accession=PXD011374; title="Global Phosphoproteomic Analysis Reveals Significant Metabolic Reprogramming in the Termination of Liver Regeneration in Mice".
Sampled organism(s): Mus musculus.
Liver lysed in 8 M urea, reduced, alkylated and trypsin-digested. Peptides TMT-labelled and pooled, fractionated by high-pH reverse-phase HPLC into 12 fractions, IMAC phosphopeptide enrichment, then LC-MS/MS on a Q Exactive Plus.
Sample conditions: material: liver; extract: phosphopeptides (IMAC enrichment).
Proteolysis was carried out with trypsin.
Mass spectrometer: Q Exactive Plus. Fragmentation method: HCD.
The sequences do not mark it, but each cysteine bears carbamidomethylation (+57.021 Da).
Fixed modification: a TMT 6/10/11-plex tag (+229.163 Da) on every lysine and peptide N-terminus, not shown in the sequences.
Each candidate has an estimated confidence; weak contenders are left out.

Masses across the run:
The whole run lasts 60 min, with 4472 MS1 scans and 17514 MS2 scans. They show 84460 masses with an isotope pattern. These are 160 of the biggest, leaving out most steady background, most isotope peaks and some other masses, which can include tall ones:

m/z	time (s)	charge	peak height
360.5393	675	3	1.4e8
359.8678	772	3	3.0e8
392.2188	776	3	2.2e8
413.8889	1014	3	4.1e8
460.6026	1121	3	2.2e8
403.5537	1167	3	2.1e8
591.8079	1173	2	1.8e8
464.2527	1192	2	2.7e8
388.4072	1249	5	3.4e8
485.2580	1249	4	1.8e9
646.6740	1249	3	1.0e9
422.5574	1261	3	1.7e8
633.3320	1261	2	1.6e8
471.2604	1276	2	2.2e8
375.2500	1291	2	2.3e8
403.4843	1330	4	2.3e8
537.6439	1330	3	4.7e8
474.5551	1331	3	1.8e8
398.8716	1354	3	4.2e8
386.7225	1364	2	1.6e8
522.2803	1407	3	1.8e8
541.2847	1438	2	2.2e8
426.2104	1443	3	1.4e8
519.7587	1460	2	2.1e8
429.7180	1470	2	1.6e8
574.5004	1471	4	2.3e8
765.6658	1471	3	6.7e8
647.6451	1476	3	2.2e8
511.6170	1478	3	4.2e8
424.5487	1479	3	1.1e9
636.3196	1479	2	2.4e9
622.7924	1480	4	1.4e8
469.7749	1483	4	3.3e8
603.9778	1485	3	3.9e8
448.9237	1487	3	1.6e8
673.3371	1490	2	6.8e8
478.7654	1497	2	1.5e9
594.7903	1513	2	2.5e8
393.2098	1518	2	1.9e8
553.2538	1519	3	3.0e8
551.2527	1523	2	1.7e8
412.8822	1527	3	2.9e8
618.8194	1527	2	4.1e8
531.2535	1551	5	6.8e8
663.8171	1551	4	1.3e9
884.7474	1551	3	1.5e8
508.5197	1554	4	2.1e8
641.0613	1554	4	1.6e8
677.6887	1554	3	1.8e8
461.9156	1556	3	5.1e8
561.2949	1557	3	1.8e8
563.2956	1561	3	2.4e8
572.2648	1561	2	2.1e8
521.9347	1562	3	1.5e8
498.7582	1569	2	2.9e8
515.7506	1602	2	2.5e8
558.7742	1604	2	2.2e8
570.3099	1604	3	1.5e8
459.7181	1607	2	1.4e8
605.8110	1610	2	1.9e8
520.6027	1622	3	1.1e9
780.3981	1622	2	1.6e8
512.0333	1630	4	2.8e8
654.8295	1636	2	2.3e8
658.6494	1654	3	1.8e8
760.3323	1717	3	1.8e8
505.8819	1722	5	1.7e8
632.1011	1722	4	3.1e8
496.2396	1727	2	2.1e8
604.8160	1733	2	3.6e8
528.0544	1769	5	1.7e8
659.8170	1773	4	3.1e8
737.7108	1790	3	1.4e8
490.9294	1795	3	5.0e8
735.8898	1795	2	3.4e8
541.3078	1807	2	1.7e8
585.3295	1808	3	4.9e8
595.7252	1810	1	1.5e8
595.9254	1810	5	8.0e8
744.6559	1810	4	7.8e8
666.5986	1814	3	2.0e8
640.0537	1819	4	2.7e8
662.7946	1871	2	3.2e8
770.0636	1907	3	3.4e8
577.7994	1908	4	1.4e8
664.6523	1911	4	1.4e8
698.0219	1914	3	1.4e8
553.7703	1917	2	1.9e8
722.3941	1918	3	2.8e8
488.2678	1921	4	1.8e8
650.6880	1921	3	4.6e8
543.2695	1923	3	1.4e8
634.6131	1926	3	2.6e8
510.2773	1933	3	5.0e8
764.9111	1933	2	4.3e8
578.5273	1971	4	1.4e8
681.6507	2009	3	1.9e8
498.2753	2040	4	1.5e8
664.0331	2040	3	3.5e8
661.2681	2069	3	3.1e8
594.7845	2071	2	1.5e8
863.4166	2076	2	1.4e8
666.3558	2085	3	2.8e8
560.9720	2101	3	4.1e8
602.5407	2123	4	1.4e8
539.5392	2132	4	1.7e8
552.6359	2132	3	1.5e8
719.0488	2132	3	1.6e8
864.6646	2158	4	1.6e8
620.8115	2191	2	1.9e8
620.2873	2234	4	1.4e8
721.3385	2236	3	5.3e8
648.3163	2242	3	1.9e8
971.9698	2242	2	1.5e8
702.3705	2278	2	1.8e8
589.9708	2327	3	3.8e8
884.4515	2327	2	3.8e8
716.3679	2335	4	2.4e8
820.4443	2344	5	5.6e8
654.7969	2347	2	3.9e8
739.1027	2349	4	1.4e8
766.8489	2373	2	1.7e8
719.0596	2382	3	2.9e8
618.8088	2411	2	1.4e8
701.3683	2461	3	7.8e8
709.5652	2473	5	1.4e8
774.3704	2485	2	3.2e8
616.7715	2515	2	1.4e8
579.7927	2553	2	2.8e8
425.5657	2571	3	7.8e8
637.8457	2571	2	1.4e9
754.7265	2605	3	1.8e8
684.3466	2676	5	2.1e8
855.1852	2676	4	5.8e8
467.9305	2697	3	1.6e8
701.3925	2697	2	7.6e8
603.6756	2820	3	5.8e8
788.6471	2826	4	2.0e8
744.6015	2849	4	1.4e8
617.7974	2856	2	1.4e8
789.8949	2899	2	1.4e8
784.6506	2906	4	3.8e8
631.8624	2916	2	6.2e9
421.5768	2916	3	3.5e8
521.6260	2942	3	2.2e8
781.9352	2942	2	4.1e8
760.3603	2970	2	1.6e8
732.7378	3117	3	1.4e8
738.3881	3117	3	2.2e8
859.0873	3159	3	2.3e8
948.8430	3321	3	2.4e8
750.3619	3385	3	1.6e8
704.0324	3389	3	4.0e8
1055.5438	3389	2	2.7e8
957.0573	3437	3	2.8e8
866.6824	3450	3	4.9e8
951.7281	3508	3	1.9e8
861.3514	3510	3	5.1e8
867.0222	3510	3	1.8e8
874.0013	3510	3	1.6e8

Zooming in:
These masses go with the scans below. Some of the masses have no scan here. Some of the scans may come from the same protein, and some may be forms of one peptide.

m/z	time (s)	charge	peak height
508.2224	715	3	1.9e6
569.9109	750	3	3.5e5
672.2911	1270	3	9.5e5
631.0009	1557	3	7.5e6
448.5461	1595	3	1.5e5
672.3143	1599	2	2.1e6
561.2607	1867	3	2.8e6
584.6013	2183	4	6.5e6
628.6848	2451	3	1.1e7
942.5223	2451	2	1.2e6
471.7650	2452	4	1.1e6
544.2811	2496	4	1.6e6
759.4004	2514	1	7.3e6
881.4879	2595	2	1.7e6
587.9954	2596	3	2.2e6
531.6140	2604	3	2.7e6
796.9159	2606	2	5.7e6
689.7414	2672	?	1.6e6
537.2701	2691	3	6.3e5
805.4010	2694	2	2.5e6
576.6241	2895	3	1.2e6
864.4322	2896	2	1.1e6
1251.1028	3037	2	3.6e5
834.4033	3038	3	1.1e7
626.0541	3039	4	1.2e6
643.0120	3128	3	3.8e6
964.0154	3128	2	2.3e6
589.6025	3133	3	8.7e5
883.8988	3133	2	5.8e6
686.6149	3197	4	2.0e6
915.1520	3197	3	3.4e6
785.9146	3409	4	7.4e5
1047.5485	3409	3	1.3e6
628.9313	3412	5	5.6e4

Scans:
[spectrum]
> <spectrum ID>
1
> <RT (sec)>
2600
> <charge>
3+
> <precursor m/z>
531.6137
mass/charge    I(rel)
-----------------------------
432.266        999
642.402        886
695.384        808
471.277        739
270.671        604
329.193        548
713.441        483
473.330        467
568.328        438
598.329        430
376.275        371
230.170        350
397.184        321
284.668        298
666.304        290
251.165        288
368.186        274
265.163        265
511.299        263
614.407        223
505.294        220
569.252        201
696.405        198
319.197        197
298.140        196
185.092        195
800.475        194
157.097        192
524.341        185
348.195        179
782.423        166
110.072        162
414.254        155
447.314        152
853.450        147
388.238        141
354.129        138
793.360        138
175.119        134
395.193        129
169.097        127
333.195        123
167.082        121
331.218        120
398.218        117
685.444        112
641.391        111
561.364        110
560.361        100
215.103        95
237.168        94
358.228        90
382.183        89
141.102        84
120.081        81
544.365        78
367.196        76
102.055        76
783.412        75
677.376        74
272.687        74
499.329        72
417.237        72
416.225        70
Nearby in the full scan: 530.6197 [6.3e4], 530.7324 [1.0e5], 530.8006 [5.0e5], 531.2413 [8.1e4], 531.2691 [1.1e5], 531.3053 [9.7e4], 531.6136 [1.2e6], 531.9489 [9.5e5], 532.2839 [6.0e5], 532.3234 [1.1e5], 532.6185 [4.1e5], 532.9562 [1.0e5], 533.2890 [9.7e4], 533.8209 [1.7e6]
Proposed sequence: TTPLASPSLS(+79.97)PGR
Est. probability: 0.98
Source protein: Protein ELYS (Ahctf1, Q8CJF7)
Fragment annotation: 175.12 (y1); 329.19 (y3); 793.36 (y7); 397.18 (y7^2); 331.22 (b1); 432.27 (b2); 642.40 (b4); 713.44 (b5); 800.48 (b6); 398.22 (y4-H3PO4); 598.33 (y6-H3PO4); 695.38 (y7-H3PO4); 348.20 (y7-H3PO4^2); 782.42 (y8-H3PO4); 853.45 (y9-H3PO4); 414.25 (b2-H2O); 614.41 (a4); 685.44 (a5); 157.10 (int. SP-CO); 167.08 (int. SP-H2O); 185.09 (int. SP); 230.17 (tag ion)

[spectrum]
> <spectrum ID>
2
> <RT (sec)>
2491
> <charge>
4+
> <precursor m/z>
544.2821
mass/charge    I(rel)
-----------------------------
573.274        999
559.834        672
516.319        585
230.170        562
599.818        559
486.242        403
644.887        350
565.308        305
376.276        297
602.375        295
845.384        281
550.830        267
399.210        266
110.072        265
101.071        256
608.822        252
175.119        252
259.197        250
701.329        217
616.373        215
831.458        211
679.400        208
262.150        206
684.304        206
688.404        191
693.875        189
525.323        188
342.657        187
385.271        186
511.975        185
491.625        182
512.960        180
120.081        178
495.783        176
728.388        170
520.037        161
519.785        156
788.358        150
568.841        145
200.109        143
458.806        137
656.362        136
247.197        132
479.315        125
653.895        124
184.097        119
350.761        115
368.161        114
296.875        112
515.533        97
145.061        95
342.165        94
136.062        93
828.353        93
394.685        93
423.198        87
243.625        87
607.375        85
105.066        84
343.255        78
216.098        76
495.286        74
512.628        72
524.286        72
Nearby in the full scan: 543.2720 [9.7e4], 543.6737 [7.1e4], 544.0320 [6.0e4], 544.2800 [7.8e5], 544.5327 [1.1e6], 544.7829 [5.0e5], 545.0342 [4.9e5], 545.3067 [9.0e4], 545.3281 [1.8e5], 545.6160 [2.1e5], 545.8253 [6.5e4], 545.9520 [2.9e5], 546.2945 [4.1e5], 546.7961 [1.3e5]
Proposed sequence: IKS(+79.97)FDSLGSQSSHSR
Est. probability: 0.98
Source protein: Rho guanine nucleotide exchange factor 7 (Arhgef7, Q9ES28)
Fragment annotation: 175.12 (y1); 262.15 (y2); 399.21 (y3); 200.11 (y3^2); 486.24 (y4); 243.63 (y4^2); 573.27 (y5); 701.33 (y6); 788.36 (y7); 394.69 (y7^2); 845.38 (y8); 423.20 (y8^2); 343.26 (b1); 350.76 (b2^2); 565.31 (b5^2); 608.82 (b6^2); 693.88 (b8^2); 684.30 (y6-NH3); 342.17 (y6-H2O^2); 342.66 (y6-NH3^2); 828.35 (y8-NH3); 385.27 (b3-H3PO4^2); 458.81 (b4-H3PO4^2); 516.32 (b5-H3PO4^2); 559.83 (b6-H3PO4^2); 599.82 (b6-H2O^2); 616.37 (b7-H3PO4^2); 656.36 (b7-H2O^2); 644.89 (b8-H3PO4^2); 688.40 (b9-H3PO4^2); 728.39 (b9-H2O^2); 519.79 (prec-H3PO4^4); 145.06 (int. GS); 216.10 (int. SQ); 101.07 (Imm-Q); 110.07 (Imm-H); 120.08 (Imm-F); 230.17 (tag ion); 520.04 (prec-H3PO4^4 13C)

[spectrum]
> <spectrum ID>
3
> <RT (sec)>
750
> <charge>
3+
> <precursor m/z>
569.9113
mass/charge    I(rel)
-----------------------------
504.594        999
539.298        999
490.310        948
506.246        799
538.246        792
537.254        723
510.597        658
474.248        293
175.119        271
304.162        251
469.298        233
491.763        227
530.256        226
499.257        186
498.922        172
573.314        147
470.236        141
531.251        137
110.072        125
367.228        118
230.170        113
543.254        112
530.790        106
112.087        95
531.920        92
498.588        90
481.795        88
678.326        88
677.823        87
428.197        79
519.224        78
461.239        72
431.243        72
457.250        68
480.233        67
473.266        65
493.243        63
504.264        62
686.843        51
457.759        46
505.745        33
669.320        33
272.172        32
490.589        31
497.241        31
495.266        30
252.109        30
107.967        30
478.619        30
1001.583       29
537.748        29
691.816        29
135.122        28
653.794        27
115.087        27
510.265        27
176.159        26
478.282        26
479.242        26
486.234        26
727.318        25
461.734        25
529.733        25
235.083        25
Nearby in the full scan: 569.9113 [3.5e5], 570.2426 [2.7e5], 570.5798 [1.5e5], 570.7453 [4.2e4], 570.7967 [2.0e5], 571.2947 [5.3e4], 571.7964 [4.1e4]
Proposed sequence: HHS(+79.97)PSRS(+79.97)PEER
Est. probability: 0.95
Source protein: Nuclear factor related to kappa-B-binding protein (Nfrkb, Q6PIJ4)
Fragment annotation: 175.12 (y1); 304.16 (y2); 530.26 (y4); 519.22 (y8^2); 367.23 (b1); 470.24 (y8-H3PO4^2); 573.31 (b3-H3PO4); 457.25 (b6-H3PO4^2); 653.79 (b9-H3PO4^2); 537.25 (prec-H3PO4^3); 110.07 (Imm-H); 112.09 (Imm-R-NH3); 230.17 (tag ion)

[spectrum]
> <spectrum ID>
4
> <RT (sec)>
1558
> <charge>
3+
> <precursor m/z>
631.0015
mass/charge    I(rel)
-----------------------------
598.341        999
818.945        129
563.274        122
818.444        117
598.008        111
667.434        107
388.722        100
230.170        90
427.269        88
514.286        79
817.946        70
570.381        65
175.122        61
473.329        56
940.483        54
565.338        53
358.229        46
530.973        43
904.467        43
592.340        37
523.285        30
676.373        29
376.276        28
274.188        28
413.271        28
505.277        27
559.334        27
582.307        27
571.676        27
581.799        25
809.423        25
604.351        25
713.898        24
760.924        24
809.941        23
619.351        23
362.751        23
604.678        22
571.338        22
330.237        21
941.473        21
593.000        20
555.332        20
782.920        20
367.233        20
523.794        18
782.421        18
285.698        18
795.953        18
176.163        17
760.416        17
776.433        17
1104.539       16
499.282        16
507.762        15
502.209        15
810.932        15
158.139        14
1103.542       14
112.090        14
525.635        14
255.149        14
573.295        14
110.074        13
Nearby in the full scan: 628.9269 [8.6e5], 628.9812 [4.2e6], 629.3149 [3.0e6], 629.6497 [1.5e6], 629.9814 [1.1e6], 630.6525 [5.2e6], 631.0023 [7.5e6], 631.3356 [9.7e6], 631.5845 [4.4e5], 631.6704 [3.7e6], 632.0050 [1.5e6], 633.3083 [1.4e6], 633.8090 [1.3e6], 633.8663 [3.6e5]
Proposed sequence: HKEPASENVS(+79.97)VR
Est. probability: 0.98
Source protein: Pleckstrin homology-like domain family B member 2 (Phldb2, Q8K1N2)
Fragment annotation: 175.12 (y1); 274.19 (y2); 367.23 (b1); 362.75 (b2^2); 427.27 (b3^2); 619.35 (b7^2); 676.37 (b8^2); 940.48 (y9-H3PO4); 713.90 (y11-H3PO4^2); 760.42 (b10-H3PO4^2); 809.94 (b11-H3PO4^2); 598.34 (prec-H3PO4^3); 110.07 (Imm-H); 230.17 (tag ion); 760.92 (b10-H3PO4^2 13C)

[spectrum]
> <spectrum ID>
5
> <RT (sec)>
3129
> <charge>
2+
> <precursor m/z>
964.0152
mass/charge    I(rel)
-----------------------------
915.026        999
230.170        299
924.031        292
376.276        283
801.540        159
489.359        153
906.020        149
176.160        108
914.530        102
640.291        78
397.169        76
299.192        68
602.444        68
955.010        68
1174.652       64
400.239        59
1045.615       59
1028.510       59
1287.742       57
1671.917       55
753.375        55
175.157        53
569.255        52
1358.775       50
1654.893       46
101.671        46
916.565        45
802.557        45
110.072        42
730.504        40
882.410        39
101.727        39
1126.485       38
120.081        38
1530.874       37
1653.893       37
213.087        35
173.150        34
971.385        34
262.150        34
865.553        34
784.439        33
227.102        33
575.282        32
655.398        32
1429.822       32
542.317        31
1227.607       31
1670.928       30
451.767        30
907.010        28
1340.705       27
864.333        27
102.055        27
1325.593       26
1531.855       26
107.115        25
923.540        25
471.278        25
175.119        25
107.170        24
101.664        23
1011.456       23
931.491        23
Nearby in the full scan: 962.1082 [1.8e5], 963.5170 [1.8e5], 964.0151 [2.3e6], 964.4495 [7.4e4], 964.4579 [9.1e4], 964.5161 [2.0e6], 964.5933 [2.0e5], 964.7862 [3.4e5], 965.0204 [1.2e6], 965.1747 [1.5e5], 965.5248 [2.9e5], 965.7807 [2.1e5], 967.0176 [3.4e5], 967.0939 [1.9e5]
Proposed sequence: S(+79.97)TAALEEDAQILK
Est. probability: 0.99
Source protein: Rho guanine nucleotide exchange factor 7 (Arhgef7, Q9ES28) (or a close relative)
Fragment annotation: 376.28 (y1); 489.36 (y2); 602.44 (y3); 730.50 (y4); 801.54 (y5); 916.57 (y6); 1045.62 (y7); 1174.65 (y8); 1287.74 (y9); 1358.78 (y10); 1429.82 (y11); 1530.87 (y12); 397.17 (b1); 569.26 (b3); 640.29 (b4); 753.38 (b5); 882.41 (b6); 1011.46 (b7); 1126.49 (b8); 1325.59 (b10); 400.24 (b2-H3PO4); 471.28 (b3-H3PO4); 542.32 (b4-H3PO4); 655.40 (b5-H3PO4); 784.44 (b6-H3PO4); 1028.51 (b8-H3PO4); 1227.61 (b10-H3PO4); 1340.71 (b11-H3PO4); 915.03 (prec-H3PO4^2); 955.01 (prec-H2O^2); 102.06 (Imm-E); 230.17 (tag ion)

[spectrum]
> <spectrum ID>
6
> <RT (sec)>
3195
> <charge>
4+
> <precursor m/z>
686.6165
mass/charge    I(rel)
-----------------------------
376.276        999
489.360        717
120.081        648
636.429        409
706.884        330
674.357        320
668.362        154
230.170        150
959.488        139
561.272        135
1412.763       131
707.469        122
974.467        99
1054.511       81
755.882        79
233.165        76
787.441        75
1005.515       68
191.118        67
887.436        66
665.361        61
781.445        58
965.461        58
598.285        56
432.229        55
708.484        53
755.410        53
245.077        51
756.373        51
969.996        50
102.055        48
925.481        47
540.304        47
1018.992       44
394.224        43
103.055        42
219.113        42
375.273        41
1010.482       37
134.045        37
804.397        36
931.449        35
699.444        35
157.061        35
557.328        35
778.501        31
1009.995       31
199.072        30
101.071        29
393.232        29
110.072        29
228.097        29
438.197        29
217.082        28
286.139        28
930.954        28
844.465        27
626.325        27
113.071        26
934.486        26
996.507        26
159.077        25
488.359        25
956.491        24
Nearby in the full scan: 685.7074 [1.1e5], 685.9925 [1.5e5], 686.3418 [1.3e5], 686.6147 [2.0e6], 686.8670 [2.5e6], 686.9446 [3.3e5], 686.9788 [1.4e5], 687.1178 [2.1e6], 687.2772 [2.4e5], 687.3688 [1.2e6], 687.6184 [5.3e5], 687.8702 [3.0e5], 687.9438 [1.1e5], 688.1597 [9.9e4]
Proposed sequence: SDELLGDLTRT(+79.97)PPSSSAAFLK
Est. probability: 0.90
Competing matches: SDELLGDLT(+79.97)RTPPSSSAAFLK 0.10
Source protein: Pleckstrin homology-like domain family B member 2 (Phldb2, Q8K1N2)
Fragment annotation for the leading candidate: 376.28 (y1); 489.36 (y2); 636.43 (y3); 707.47 (y4); 778.50 (y5); 432.23 (b2); 561.27 (b3); 674.36 (b4); 787.44 (b5); 844.47 (b6); 959.49 (b7); 665.36 (b10^2); 804.40 (b12^2); 1018.99 (b17^2); 1054.51 (b18^2); 1412.76 (b11-H3PO4); 706.88 (b11-H3PO4^2); 755.41 (b12-H3PO4^2); 887.44 (b14-H2O^2); 930.95 (b15-H2O^2); 931.45 (b15-NH3^2); 934.49 (b16-H3PO4^2); 974.47 (b16-H2O^2); 970.00 (b17-H3PO4^2); 1010.00 (b17-H2O^2); 1010.48 (b17-NH3^2); 1005.52 (b18-H3PO4^2); 159.08 (int. SA); 191.12 (int. AF-CO); 217.08 (int. DE-CO); 219.11 (int. AF); 245.08 (int. DE); 286.14 (int. LGD); 102.06 (Imm-E); 120.08 (Imm-F); 230.17 (tag ion)

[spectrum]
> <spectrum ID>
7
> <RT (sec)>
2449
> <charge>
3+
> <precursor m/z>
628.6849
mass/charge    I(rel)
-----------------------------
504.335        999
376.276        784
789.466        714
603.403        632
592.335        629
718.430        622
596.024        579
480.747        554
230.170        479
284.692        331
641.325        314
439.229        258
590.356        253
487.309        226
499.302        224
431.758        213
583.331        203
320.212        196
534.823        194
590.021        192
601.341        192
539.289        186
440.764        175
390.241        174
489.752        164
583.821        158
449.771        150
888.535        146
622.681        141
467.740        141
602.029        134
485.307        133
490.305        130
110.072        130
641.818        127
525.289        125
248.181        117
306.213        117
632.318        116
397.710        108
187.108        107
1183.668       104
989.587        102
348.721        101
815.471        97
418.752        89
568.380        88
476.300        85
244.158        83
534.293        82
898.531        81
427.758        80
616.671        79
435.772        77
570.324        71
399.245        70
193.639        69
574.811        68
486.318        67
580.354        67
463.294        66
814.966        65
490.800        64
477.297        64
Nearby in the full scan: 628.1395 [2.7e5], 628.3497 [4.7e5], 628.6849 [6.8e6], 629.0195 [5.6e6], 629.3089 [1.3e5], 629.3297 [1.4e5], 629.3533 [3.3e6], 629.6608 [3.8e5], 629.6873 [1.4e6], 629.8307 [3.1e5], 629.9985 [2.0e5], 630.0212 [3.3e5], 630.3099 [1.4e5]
Proposed sequence: RLS(+79.97)AGTTVADVQK
Est. probability: 0.99
Source protein: Pleckstrin homology-like domain family B member 2 (Phldb2, Q8K1N2)
Fragment annotation: 376.28 (y1); 504.34 (y2); 603.40 (y3); 718.43 (y4); 789.47 (y5); 888.54 (y6); 989.59 (y7); 193.64 (b1^2); 397.71 (b5^2); 641.33 (b10^2); 487.31 (y2-NH3); 244.16 (y2-NH3^2); 601.34 (y10-NH3^2); 568.38 (b3-H3PO4); 284.69 (b3-H3PO4^2); 320.21 (b4-H3PO4^2); 348.72 (b5-H3PO4^2); 399.25 (b6-H3PO4^2); 439.23 (b6-H2O^2); 898.53 (b7-H3PO4); 449.77 (b7-H3PO4^2); 489.75 (b7-H2O^2); 499.30 (b8-H3PO4^2); 539.29 (b8-H2O^2); 534.82 (b9-H3PO4^2); 574.81 (b9-H2O^2); 1183.67 (b10-H3PO4); 592.34 (b10-H3PO4^2); 632.32 (b10-H2O^2); 596.02 (prec-H3PO4^3); 622.68 (prec-H2O^3); 230.17 (tag ion)

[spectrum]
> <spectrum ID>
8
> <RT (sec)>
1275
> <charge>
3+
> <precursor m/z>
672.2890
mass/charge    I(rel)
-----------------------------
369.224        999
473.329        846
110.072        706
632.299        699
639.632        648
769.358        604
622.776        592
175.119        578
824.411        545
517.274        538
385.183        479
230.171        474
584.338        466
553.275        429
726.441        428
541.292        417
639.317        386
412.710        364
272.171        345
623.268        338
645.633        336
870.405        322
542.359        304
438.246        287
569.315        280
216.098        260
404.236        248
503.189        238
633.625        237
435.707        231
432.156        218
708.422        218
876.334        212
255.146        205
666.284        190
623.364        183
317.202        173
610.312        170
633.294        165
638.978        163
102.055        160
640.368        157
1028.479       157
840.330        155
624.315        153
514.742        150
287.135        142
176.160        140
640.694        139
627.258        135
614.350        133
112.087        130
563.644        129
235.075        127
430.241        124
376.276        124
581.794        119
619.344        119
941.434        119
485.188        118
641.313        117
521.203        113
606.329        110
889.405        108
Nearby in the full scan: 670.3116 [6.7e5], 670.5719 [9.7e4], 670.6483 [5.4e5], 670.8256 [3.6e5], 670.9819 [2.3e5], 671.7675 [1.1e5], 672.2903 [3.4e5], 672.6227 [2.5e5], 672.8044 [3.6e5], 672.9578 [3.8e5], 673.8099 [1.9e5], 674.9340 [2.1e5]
Proposed sequence: ST(+79.97)ESGSESATHDSSAPR
Est. probability: 0.80
Competing matches: STES(+79.97)GSESATHDSSAPR 0.10; S(+79.97)TESGSESATHDSSAPR 0.05
Source protein: Small ribosomal subunit protein bS1m (Mrps28, Q9CY16)
Fragment annotation for the leading candidate: 175.12 (y1); 272.17 (y2); 430.24 (y4); 517.27 (y5); 632.30 (y6); 769.36 (y7); 385.18 (y7^2); 870.41 (y8); 435.71 (y8^2); 941.43 (y9); 1028.48 (y10); 514.74 (y10^2); 622.78 (y12^2); 317.20 (b1); 627.26 (b3); 255.15 (y2-NH3); 840.33 (b6-H2O); 889.41 (b7-H3PO4); 639.63 (prec-H3PO4^3); 666.28 (prec-H2O^3); 102.06 (Imm-E); 110.07 (Imm-H); 112.09 (Imm-R-NH3); 230.17 (tag ion)

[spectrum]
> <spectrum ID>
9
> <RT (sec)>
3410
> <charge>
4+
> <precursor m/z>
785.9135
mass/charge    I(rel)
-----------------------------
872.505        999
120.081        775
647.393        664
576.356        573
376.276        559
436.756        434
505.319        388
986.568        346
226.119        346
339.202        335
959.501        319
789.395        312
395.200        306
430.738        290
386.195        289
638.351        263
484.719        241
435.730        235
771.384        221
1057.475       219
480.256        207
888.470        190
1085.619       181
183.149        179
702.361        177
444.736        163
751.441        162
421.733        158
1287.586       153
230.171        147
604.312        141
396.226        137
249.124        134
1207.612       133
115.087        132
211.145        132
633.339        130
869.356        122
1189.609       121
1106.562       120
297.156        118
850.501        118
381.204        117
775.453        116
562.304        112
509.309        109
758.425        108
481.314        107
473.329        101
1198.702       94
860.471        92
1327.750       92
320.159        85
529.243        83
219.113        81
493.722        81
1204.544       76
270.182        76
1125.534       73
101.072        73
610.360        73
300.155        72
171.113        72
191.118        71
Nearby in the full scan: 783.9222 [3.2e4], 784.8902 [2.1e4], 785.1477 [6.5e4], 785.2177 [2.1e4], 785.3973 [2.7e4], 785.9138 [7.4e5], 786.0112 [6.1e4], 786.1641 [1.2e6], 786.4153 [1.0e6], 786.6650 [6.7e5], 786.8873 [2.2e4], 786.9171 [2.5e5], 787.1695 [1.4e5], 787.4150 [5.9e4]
Proposed sequence: SSGTAS(+79.97)SVAFTPLQGLEIVNPQAAEK
Est. probability: 0.85
Competing matches: SSGTASS(+79.97)VAFTPLQGLEIVNPQAAEK 0.15
Source protein: U4/U6 small nuclear ribonucleoprotein Prp31 (Prpf31, Q8CCF0)
Fragment annotation for the leading candidate: 376.28 (y1); 505.32 (y2); 576.36 (y3); 647.39 (y4); 775.45 (y5); 872.51 (y6); 436.76 (y6^2); 1085.62 (y8); 1198.70 (y9); 1327.75 (y10); 562.30 (b4); 633.34 (b5); 1057.48 (b9); 1204.54 (b10); 758.43 (y5-NH3); 702.36 (b6-H3PO4); 789.40 (b7-H3PO4); 869.36 (b7-H2O); 888.47 (b8-H3PO4); 959.50 (b9-H3PO4); 1106.56 (b10-H3PO4); 1207.61 (b11-H3PO4); 1287.59 (b11-H2O); 171.11 (int. VA); 183.15 (int. PL-CO); 191.12 (int. AF-CO); 211.15 (int. PL); 219.11 (int. AF); 226.12 (int. PQ); 249.12 (int. FT); 297.16 (int. PQA); 300.16 (int. GLE); 320.16 (int. AFT); 339.20 (int. PLQ); 396.23 (int. PLQG); 509.31 (int. PLQGL); 638.35 (int. PLQGLE); 101.07 (Imm-Q); 120.08 (Imm-F); 230.17 (tag ion)

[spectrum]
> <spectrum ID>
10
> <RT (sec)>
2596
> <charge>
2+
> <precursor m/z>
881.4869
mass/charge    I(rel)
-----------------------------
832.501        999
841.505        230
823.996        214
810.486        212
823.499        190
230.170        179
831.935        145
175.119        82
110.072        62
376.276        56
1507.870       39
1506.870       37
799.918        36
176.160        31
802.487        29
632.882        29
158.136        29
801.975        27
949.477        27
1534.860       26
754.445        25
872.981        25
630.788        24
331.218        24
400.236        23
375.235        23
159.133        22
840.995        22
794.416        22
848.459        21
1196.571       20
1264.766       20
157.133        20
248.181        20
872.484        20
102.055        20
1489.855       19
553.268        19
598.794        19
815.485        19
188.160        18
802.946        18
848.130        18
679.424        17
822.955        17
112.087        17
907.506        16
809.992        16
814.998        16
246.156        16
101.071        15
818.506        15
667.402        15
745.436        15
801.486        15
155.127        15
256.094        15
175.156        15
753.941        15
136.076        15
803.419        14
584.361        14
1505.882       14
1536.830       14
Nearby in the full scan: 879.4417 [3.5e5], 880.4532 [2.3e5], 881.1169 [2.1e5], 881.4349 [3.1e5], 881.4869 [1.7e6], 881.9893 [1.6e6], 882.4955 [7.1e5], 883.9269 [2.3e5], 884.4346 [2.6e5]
Proposed sequence: TS(+79.97)KLLQSQYR
Est. probability: 0.98
Source protein: Rho guanine nucleotide exchange factor 7 (Arhgef7, Q9ES28)
Fragment annotation: 175.12 (y1); 553.27 (y4); 794.42 (y6); 907.51 (y7); 1264.77 (y8); 632.88 (y8^2); 331.22 (b1); 400.24 (b2-H3PO4); 745.44 (b9-H3PO4^2); 832.50 (prec-H3PO4^2); 872.48 (prec-H2O^2); 872.98 (prec-NH3^2); 101.07 (Imm-Q); 112.09 (Imm-R-NH3); 136.08 (Imm-Y); 230.17 (tag ion)

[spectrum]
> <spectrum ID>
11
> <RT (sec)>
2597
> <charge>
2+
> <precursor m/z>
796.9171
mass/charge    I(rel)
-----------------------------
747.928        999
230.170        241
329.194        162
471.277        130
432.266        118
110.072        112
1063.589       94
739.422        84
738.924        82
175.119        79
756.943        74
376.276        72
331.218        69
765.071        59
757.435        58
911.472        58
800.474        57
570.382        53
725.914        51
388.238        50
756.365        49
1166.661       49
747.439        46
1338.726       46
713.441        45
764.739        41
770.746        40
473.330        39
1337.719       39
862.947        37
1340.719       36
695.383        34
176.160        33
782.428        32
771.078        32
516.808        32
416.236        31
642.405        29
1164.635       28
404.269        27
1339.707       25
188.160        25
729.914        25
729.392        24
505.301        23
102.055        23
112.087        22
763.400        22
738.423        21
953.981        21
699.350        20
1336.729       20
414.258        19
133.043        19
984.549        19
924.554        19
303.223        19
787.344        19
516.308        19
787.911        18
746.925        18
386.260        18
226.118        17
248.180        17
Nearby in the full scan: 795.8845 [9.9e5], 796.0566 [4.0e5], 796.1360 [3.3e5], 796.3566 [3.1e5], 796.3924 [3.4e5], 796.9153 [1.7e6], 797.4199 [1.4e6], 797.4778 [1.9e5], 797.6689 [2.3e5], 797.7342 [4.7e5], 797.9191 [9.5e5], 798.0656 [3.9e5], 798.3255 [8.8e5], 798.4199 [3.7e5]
Same neutral mass as scan 1, in a different charge state and at about the same time. Recurring here: scan 1's b1, b2, b4, b5, b6, y1 and y3.
Proposed sequence: TTPLASPSLS(+79.97)PGR
Est. probability: 0.98
Source protein: Protein ELYS (Ahctf1, Q8CJF7)
Fragment annotation: 175.12 (y1); 329.19 (y3); 331.22 (b1); 432.27 (b2); 642.41 (b4); 713.44 (b5); 800.47 (b6); 984.55 (b8); 695.38 (y7-H3PO4); 1063.59 (y11-H3PO4); 1164.64 (y12-H3PO4); 414.26 (b2-H2O); 1166.66 (b10-H3PO4); 303.22 (a1); 404.27 (a2); 747.93 (prec-H3PO4^2); 787.91 (prec-H2O^2); 112.09 (Imm-R-NH3); 230.17 (tag ion)

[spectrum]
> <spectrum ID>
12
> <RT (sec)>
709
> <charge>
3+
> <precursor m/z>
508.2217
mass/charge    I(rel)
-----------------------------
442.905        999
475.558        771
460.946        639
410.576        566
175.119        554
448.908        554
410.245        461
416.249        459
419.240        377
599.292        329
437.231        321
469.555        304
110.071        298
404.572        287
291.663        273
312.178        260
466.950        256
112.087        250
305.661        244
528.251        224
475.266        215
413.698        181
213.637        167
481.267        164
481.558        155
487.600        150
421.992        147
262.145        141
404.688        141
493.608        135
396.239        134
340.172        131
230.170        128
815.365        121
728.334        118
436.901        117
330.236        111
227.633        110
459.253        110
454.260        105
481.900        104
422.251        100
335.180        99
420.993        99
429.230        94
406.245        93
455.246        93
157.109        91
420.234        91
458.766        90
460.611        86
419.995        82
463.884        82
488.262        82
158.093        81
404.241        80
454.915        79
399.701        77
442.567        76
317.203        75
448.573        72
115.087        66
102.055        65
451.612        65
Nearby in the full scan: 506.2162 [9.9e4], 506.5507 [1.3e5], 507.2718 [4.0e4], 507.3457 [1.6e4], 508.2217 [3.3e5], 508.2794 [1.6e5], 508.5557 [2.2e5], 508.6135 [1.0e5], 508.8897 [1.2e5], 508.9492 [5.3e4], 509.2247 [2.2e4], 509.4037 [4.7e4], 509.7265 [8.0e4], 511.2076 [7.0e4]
Proposed sequence: SHS(+79.97)SSEASEHR
Est. probability: 0.80
Competing matches: SHSS(+79.97)SEASEHR 0.15
Source protein: AHNAK nucleoprotein 2 (Ahnak2, A0A7N9VR94)
Fragment annotation for the leading candidate: 175.12 (y1); 312.18 (y2); 528.25 (y4); 599.29 (y5); 728.33 (y6); 815.37 (y7); 317.20 (b1); 454.26 (b2); 227.63 (b2^2); 157.11 (y1-H2O); 158.09 (y1-NH3); 262.15 (b3-H3PO4^2); 305.66 (b4-H3PO4^2); 413.70 (b6-H3PO4^2); 475.56 (prec-H3PO4^3); 102.06 (Imm-E); 110.07 (Imm-H); 112.09 (Imm-R-NH3); 230.17 (tag ion)

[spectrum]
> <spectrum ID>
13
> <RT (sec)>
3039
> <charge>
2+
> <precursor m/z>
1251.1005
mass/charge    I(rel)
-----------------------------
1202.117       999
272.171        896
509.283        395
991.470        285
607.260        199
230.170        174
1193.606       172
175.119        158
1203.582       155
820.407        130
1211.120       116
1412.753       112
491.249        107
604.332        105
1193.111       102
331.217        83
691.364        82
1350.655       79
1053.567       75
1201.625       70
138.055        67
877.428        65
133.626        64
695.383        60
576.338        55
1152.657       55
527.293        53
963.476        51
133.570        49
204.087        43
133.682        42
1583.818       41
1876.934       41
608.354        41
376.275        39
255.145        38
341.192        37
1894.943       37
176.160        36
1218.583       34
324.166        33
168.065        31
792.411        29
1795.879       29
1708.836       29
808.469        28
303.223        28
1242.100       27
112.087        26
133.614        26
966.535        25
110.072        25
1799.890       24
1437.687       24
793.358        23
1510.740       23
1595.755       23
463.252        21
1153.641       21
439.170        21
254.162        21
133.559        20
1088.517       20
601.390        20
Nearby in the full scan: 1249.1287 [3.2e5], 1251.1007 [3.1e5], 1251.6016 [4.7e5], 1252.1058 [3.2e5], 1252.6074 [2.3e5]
Proposed sequence: TCLSEGNPYVSSALSVPAS(+79.97)PR
Est. probability: 0.99
Source protein: Pleckstrin homology-like domain family B member 2 (Phldb2, Q8K1N2)
Fragment annotation: 175.12 (y1); 272.17 (y2); 439.17 (y3); 607.26 (y5); 793.36 (y7); 1510.74 (y14); 331.22 (b1); 491.25 (b2); 604.33 (b3); 691.36 (b4); 820.41 (b5); 877.43 (b6); 991.47 (b7); 1088.52 (b8); 1350.66 (b10); 1437.69 (b11); 1595.76 (b13); 1708.84 (b14); 1795.88 (b15); 1894.94 (b16); 254.16 (y2-H2O); 255.15 (y2-NH3); 341.19 (y3-H3PO4); 509.28 (y5-H3PO4); 608.35 (y6-H3PO4); 695.38 (y7-H3PO4); 808.47 (y8-H3PO4); 966.54 (y10-H3PO4); 1053.57 (y11-H3PO4); 527.29 (y11-H3PO4^2); 1412.75 (y14-H3PO4); 1583.82 (y16-H3PO4); 792.41 (y16-H3PO4^2); 1799.89 (y18-H3PO4); 1876.93 (b16-H2O); 303.22 (a1); 463.25 (a2); 576.34 (a3); 963.48 (a7); 1202.12 (prec-H3PO4^2); 1242.10 (prec-H2O^2); 112.09 (Imm-R-NH3); 230.17 (tag ion)

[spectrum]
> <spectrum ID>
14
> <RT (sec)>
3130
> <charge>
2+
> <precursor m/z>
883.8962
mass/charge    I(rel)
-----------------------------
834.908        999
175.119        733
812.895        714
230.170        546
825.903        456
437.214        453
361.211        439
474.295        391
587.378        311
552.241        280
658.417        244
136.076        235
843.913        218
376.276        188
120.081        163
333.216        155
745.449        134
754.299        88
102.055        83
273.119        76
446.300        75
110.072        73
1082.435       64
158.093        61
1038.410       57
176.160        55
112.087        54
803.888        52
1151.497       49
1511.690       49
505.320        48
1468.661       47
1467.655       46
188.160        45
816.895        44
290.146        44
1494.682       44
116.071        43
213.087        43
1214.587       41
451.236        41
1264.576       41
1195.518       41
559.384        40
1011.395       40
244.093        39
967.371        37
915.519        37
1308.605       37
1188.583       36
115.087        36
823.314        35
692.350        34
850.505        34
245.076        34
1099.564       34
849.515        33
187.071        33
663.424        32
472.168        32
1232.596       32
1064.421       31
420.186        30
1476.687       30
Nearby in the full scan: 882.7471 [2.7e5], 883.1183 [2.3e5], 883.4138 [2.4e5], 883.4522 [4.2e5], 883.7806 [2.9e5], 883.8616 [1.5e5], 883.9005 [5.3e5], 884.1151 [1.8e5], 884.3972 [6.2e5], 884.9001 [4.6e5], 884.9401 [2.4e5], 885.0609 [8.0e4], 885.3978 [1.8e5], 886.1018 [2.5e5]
Proposed sequence: MLLASTS(+79.97)SDDFDR
Est. probability: 0.85
Competing matches: MLLAST(+79.97)SSDDFDR 0.10
Source protein: Pleckstrin homology-like domain family B member 2 (Phldb2, Q8K1N2)
Fragment annotation for the leading candidate: 175.12 (y1); 290.15 (y2); 437.21 (y3); 552.24 (y4); 754.30 (y6); 361.21 (b1); 474.30 (b2); 587.38 (b3); 658.42 (b4); 745.45 (b5); 158.09 (y1-NH3); 273.12 (y2-NH3); 420.19 (y3-NH3); 823.31 (y7-H3PO4); 1011.40 (y9-H3PO4); 1082.44 (y10-H3PO4); 1195.52 (y11-H3PO4); 1308.61 (y12-H3PO4); 915.52 (b7-H3PO4); 1232.60 (b10-H3PO4); 333.22 (a1); 446.30 (a2); 559.38 (a3); 834.91 (prec-H3PO4^2); 112.09 (Imm-R-NH3); 120.08 (Imm-F); 230.17 (tag ion)

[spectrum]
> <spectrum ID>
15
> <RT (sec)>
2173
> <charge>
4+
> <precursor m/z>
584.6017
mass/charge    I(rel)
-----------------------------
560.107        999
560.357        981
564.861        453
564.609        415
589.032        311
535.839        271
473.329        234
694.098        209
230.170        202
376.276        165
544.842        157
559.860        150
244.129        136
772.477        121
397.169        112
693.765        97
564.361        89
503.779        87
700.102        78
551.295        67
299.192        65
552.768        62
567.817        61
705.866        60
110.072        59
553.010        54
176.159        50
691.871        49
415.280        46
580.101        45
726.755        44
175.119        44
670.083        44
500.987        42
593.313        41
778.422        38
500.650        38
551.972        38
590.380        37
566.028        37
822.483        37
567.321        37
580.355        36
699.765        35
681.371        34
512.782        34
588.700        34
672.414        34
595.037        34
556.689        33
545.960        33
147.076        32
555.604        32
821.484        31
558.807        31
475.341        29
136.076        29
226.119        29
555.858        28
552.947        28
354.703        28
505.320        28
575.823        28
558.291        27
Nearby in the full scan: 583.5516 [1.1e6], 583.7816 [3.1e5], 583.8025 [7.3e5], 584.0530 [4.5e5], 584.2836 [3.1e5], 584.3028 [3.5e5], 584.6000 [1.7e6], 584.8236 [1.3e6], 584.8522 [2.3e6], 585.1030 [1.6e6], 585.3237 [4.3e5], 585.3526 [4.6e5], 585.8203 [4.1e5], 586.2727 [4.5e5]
Proposed sequence: unassigned

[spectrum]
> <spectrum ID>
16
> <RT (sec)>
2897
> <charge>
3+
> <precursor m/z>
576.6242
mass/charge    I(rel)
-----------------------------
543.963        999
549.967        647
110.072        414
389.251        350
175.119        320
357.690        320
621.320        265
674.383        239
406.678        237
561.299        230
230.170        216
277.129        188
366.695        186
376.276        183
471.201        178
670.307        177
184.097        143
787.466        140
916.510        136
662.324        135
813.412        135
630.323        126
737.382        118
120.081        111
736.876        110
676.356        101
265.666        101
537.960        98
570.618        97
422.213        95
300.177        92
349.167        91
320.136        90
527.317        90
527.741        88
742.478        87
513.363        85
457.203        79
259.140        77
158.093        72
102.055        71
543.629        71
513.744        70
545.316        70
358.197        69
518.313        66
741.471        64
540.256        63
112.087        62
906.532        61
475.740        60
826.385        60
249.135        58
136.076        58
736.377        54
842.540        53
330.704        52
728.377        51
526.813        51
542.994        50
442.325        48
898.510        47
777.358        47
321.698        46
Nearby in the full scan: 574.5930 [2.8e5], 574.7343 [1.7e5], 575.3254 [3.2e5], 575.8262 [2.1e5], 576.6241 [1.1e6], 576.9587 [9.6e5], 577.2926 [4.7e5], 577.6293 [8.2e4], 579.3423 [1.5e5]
Proposed sequence: GSRS(+79.97)DELLGDLTR
Est. probability: 0.85
Competing matches: GS(+79.97)RSDELLGDLTR 0.15
Source protein: Pleckstrin homology-like domain family B member 2 (Phldb2, Q8K1N2)
Fragment annotation for the leading candidate: 175.12 (y1); 389.25 (y3); 561.30 (y5); 674.38 (y6); 787.47 (y7); 916.51 (y8); 265.67 (b3^2); 349.17 (b4^2); 406.68 (b5^2); 471.20 (b6^2); 527.74 (b7^2); 670.31 (b10^2); 158.09 (y1-NH3); 259.14 (y2-NH3); 300.18 (b4-H3PO4^2); 357.69 (b5-H3PO4^2); 422.21 (b6-H3PO4^2); 621.32 (b10-H3PO4^2); 543.96 (prec-H3PO4^3); 570.62 (prec-H2O^3); 102.06 (Imm-E); 112.09 (Imm-R-NH3); 230.17 (tag ion)

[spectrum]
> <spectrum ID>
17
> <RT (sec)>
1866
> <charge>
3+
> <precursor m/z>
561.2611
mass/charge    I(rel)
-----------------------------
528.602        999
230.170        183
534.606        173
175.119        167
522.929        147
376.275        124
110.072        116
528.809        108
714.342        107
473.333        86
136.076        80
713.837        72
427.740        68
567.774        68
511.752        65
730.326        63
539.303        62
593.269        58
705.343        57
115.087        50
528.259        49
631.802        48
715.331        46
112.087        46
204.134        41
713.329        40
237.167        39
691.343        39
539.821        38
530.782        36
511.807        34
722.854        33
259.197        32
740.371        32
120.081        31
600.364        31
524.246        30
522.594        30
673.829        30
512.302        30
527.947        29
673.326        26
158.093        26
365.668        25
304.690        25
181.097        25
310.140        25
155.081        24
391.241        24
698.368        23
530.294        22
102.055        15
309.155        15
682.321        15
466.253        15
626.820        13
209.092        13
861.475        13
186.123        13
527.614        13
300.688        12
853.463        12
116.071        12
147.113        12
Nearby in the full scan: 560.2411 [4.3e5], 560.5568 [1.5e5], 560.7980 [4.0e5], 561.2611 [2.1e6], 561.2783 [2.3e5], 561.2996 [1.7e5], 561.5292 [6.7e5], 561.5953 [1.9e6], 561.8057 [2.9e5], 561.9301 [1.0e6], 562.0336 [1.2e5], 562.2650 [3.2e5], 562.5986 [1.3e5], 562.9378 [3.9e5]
Proposed sequence: TGFYRHS(+79.97)GYER
Est. probability: 0.99
Source protein: Myc target protein 1 (Myct1, Q8R411)
Fragment annotation: 175.12 (y1); 524.25 (y4); 698.37 (b4); 427.74 (b5^2); 158.09 (y1-NH3); 593.27 (y5-H3PO4); 730.33 (y6-H3PO4); 365.67 (y6-H3PO4^2); 530.78 (b7-H3PO4^2); 705.34 (b10-H3PO4^2); 528.60 (prec-H3PO4^3); 102.06 (Imm-E); 110.07 (Imm-H); 112.09 (Imm-R-NH3); 120.08 (Imm-F); 136.08 (Imm-Y); 230.17 (tag ion)

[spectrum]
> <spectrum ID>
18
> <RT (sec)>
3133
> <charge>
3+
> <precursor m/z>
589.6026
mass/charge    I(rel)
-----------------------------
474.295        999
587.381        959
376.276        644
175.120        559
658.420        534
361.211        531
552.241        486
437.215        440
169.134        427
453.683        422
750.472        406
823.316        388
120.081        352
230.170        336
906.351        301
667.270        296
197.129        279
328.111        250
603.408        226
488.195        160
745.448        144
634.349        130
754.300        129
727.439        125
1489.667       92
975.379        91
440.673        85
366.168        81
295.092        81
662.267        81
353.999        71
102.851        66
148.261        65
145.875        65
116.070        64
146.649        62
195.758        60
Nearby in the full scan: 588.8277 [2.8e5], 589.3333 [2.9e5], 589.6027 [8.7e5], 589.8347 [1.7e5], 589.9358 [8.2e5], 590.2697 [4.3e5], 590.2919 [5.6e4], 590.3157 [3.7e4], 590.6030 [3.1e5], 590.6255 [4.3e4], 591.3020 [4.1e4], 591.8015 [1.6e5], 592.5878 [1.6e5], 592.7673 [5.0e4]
Same neutral mass as scan 14, in a different charge state and at about the same time. The peaks in common include that scan's b2, b3, b4, b5, y1, y3, y4 and y6.
Proposed sequence: MLLASTS(+79.97)SDDFDR
Est. probability: 0.90
Source protein: Pleckstrin homology-like domain family B member 2 (Phldb2, Q8K1N2)
Fragment annotation: 175.12 (y1); 437.22 (y3); 552.24 (y4); 667.27 (y5); 754.30 (y6); 361.21 (b1); 474.30 (b2); 587.38 (b3); 658.42 (b4); 745.45 (b5); 823.32 (y7-H3PO4); 727.44 (b5-H2O); 120.08 (Imm-F); 230.17 (tag ion)

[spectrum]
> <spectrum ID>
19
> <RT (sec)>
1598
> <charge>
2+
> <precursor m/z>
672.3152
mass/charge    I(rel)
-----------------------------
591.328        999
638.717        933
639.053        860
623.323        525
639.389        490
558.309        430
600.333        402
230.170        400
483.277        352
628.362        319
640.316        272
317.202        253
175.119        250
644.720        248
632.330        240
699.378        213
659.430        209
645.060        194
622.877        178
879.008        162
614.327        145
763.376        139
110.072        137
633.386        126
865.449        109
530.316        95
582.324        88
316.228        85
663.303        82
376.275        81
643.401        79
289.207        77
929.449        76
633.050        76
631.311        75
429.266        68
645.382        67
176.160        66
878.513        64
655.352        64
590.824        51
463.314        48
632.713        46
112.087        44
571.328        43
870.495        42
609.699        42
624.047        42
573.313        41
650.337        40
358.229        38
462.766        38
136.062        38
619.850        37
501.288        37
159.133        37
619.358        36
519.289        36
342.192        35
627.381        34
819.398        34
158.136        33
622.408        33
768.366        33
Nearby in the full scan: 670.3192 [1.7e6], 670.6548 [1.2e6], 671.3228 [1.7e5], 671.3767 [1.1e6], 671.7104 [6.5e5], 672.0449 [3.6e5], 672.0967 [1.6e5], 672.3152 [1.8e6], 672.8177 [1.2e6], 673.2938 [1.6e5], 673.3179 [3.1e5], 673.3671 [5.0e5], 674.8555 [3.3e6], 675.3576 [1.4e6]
Proposed sequence: SPS(+79.97)PM(+15.99)GTSVR
Est. probability: 0.90
Source protein: Pleckstrin homology-like domain family B member 2 (Phldb2, Q8K1N2)
Fragment annotation: 175.12 (y1); 519.29 (y5); 763.38 (y7); 317.20 (b1); 699.38 (y7-CH4SO); 929.45 (y9-H3PO4); 483.28 (b3-H3PO4); 289.21 (a1); 623.32 (prec-H3PO4^2); 640.32 (prec-CH4SO^2); 663.30 (prec-H2O^2); 112.09 (Imm-R-NH3); 230.17 (tag ion)

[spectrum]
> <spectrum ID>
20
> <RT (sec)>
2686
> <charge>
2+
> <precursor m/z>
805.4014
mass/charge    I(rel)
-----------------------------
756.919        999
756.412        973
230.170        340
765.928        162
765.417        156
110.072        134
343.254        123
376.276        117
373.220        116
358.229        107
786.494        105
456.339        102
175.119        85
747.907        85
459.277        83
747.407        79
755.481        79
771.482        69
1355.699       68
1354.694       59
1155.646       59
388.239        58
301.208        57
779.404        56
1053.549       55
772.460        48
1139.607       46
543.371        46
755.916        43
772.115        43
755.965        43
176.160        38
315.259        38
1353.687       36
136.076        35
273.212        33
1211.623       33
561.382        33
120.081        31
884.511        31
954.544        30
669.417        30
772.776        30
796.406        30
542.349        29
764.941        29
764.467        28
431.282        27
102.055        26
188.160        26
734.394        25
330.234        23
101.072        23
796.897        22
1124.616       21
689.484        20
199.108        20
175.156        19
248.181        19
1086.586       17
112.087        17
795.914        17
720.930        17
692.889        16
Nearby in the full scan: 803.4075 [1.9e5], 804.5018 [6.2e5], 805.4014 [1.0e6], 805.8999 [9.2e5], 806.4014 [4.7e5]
Proposed sequence: ASAPISQWS(+79.97)PTR
Est. probability: 0.95
Source protein: Myc target protein 1 (Myct1, Q8R411)
Fragment annotation: 175.12 (y1); 373.22 (y3); 301.21 (b1); 388.24 (b2); 459.28 (b3); 669.42 (b5); 884.51 (b7); 1211.62 (y11-H3PO4); 1053.55 (b8-NH3); 1139.61 (b9-H3PO4); 273.21 (a1); 431.28 (a3); 756.41 (prec-H3PO4^2); 101.07 (Imm-Q); 112.09 (Imm-R-NH3); 230.17 (tag ion); 756.92 (prec-H3PO4^2 13C)

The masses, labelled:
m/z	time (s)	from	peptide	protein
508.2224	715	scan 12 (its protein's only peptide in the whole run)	SHS(+79.97)SSEASEHR (site uncertain)	Ahnak2 (rests on one peptide)
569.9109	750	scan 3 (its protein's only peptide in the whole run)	HHS(+79.97)PSRS(+79.97)PEER	Nfrkb (rests on one peptide)
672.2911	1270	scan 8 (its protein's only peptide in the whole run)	ST(+79.97)ESGSESATHDSSAPR (site uncertain)	Mrps28 (rests on one peptide)
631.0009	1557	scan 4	HKEPASENVS(+79.97)VR	Phldb2
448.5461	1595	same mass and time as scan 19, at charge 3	SPS(+79.97)PM(+15.99)GTSVR	Phldb2
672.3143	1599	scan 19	SPS(+79.97)PM(+15.99)GTSVR	Phldb2
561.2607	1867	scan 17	TGFYRHS(+79.97)GYER	Myct1
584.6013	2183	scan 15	unlabelled	-
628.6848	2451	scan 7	RLS(+79.97)AGTTVADVQK	Phldb2
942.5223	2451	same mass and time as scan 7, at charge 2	RLS(+79.97)AGTTVADVQK	Phldb2
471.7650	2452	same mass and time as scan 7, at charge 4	RLS(+79.97)AGTTVADVQK	Phldb2
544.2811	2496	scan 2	IKS(+79.97)FDSLGSQSSHSR	Arhgef7
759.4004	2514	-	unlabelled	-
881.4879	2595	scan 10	TS(+79.97)KLLQSQYR	Arhgef7
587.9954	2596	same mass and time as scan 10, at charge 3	TS(+79.97)KLLQSQYR	Arhgef7
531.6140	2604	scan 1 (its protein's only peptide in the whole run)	TTPLASPSLS(+79.97)PGR	Ahctf1 (rests on one peptide)
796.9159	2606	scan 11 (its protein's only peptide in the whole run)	TTPLASPSLS(+79.97)PGR	Ahctf1 (rests on one peptide)
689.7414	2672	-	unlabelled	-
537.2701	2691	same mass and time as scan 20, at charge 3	ASAPISQWS(+79.97)PTR	Myct1
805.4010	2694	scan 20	ASAPISQWS(+79.97)PTR	Myct1
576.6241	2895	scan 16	GSRS(+79.97)DELLGDLTR (site uncertain)	Phldb2
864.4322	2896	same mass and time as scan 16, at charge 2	GSRS(+79.97)DELLGDLTR (site uncertain)	Phldb2
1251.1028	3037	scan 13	TCLSEGNPYVSSALSVPAS(+79.97)PR	Phldb2
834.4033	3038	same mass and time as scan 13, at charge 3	TCLSEGNPYVSSALSVPAS(+79.97)PR	Phldb2
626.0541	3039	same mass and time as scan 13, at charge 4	TCLSEGNPYVSSALSVPAS(+79.97)PR	Phldb2
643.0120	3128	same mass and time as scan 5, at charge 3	S(+79.97)TAALEEDAQILK	Arhgef7 (or a close relative)
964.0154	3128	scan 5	S(+79.97)TAALEEDAQILK	Arhgef7 (or a close relative)
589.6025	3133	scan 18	MLLASTS(+79.97)SDDFDR	Phldb2
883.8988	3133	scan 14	MLLASTS(+79.97)SDDFDR (site uncertain)	Phldb2
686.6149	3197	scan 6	SDELLGDLTRT(+79.97)PPSSSAAFLK (site uncertain)	Phldb2
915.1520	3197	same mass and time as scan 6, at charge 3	SDELLGDLTRT(+79.97)PPSSSAAFLK (site uncertain)	Phldb2
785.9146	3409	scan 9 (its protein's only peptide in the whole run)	SSGTAS(+79.97)SVAFTPLQGLEIVNPQAAEK (site uncertain)	Prpf31 (rests on one peptide)
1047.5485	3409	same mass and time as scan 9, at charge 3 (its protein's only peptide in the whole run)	SSGTAS(+79.97)SVAFTPLQGLEIVNPQAAEK (site uncertain)	Prpf31 (rests on one peptide)
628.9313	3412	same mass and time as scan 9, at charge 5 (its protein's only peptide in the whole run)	SSGTAS(+79.97)SVAFTPLQGLEIVNPQAAEK (site uncertain)	Prpf31 (rests on one peptide)

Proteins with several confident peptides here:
- Scans 2, 5 and 10: 3 peptides of Rho guanine nucleotide exchange factor 7 (Arhgef7, Q9ES28). These scans cover residues 130-154 and 682-694 of its 862 residues. 1 of the peptides could also come from a close relative.
- Scans 4, 6, 7, 13, 14, 16, 18 and 19: 7 peptides of Pleckstrin homology-like domain family B member 2 (Phldb2, Q8K1N2). These scans cover residues 71-80, 225-236, 315-335, 340-352, 463-475 and 533-556 of its 1249 residues.
- Scans 17 and 20: 2 peptides of Myc target protein 1 (Myct1, Q8R411). These scans cover residues 51-62 and 75-85 of its 188 residues.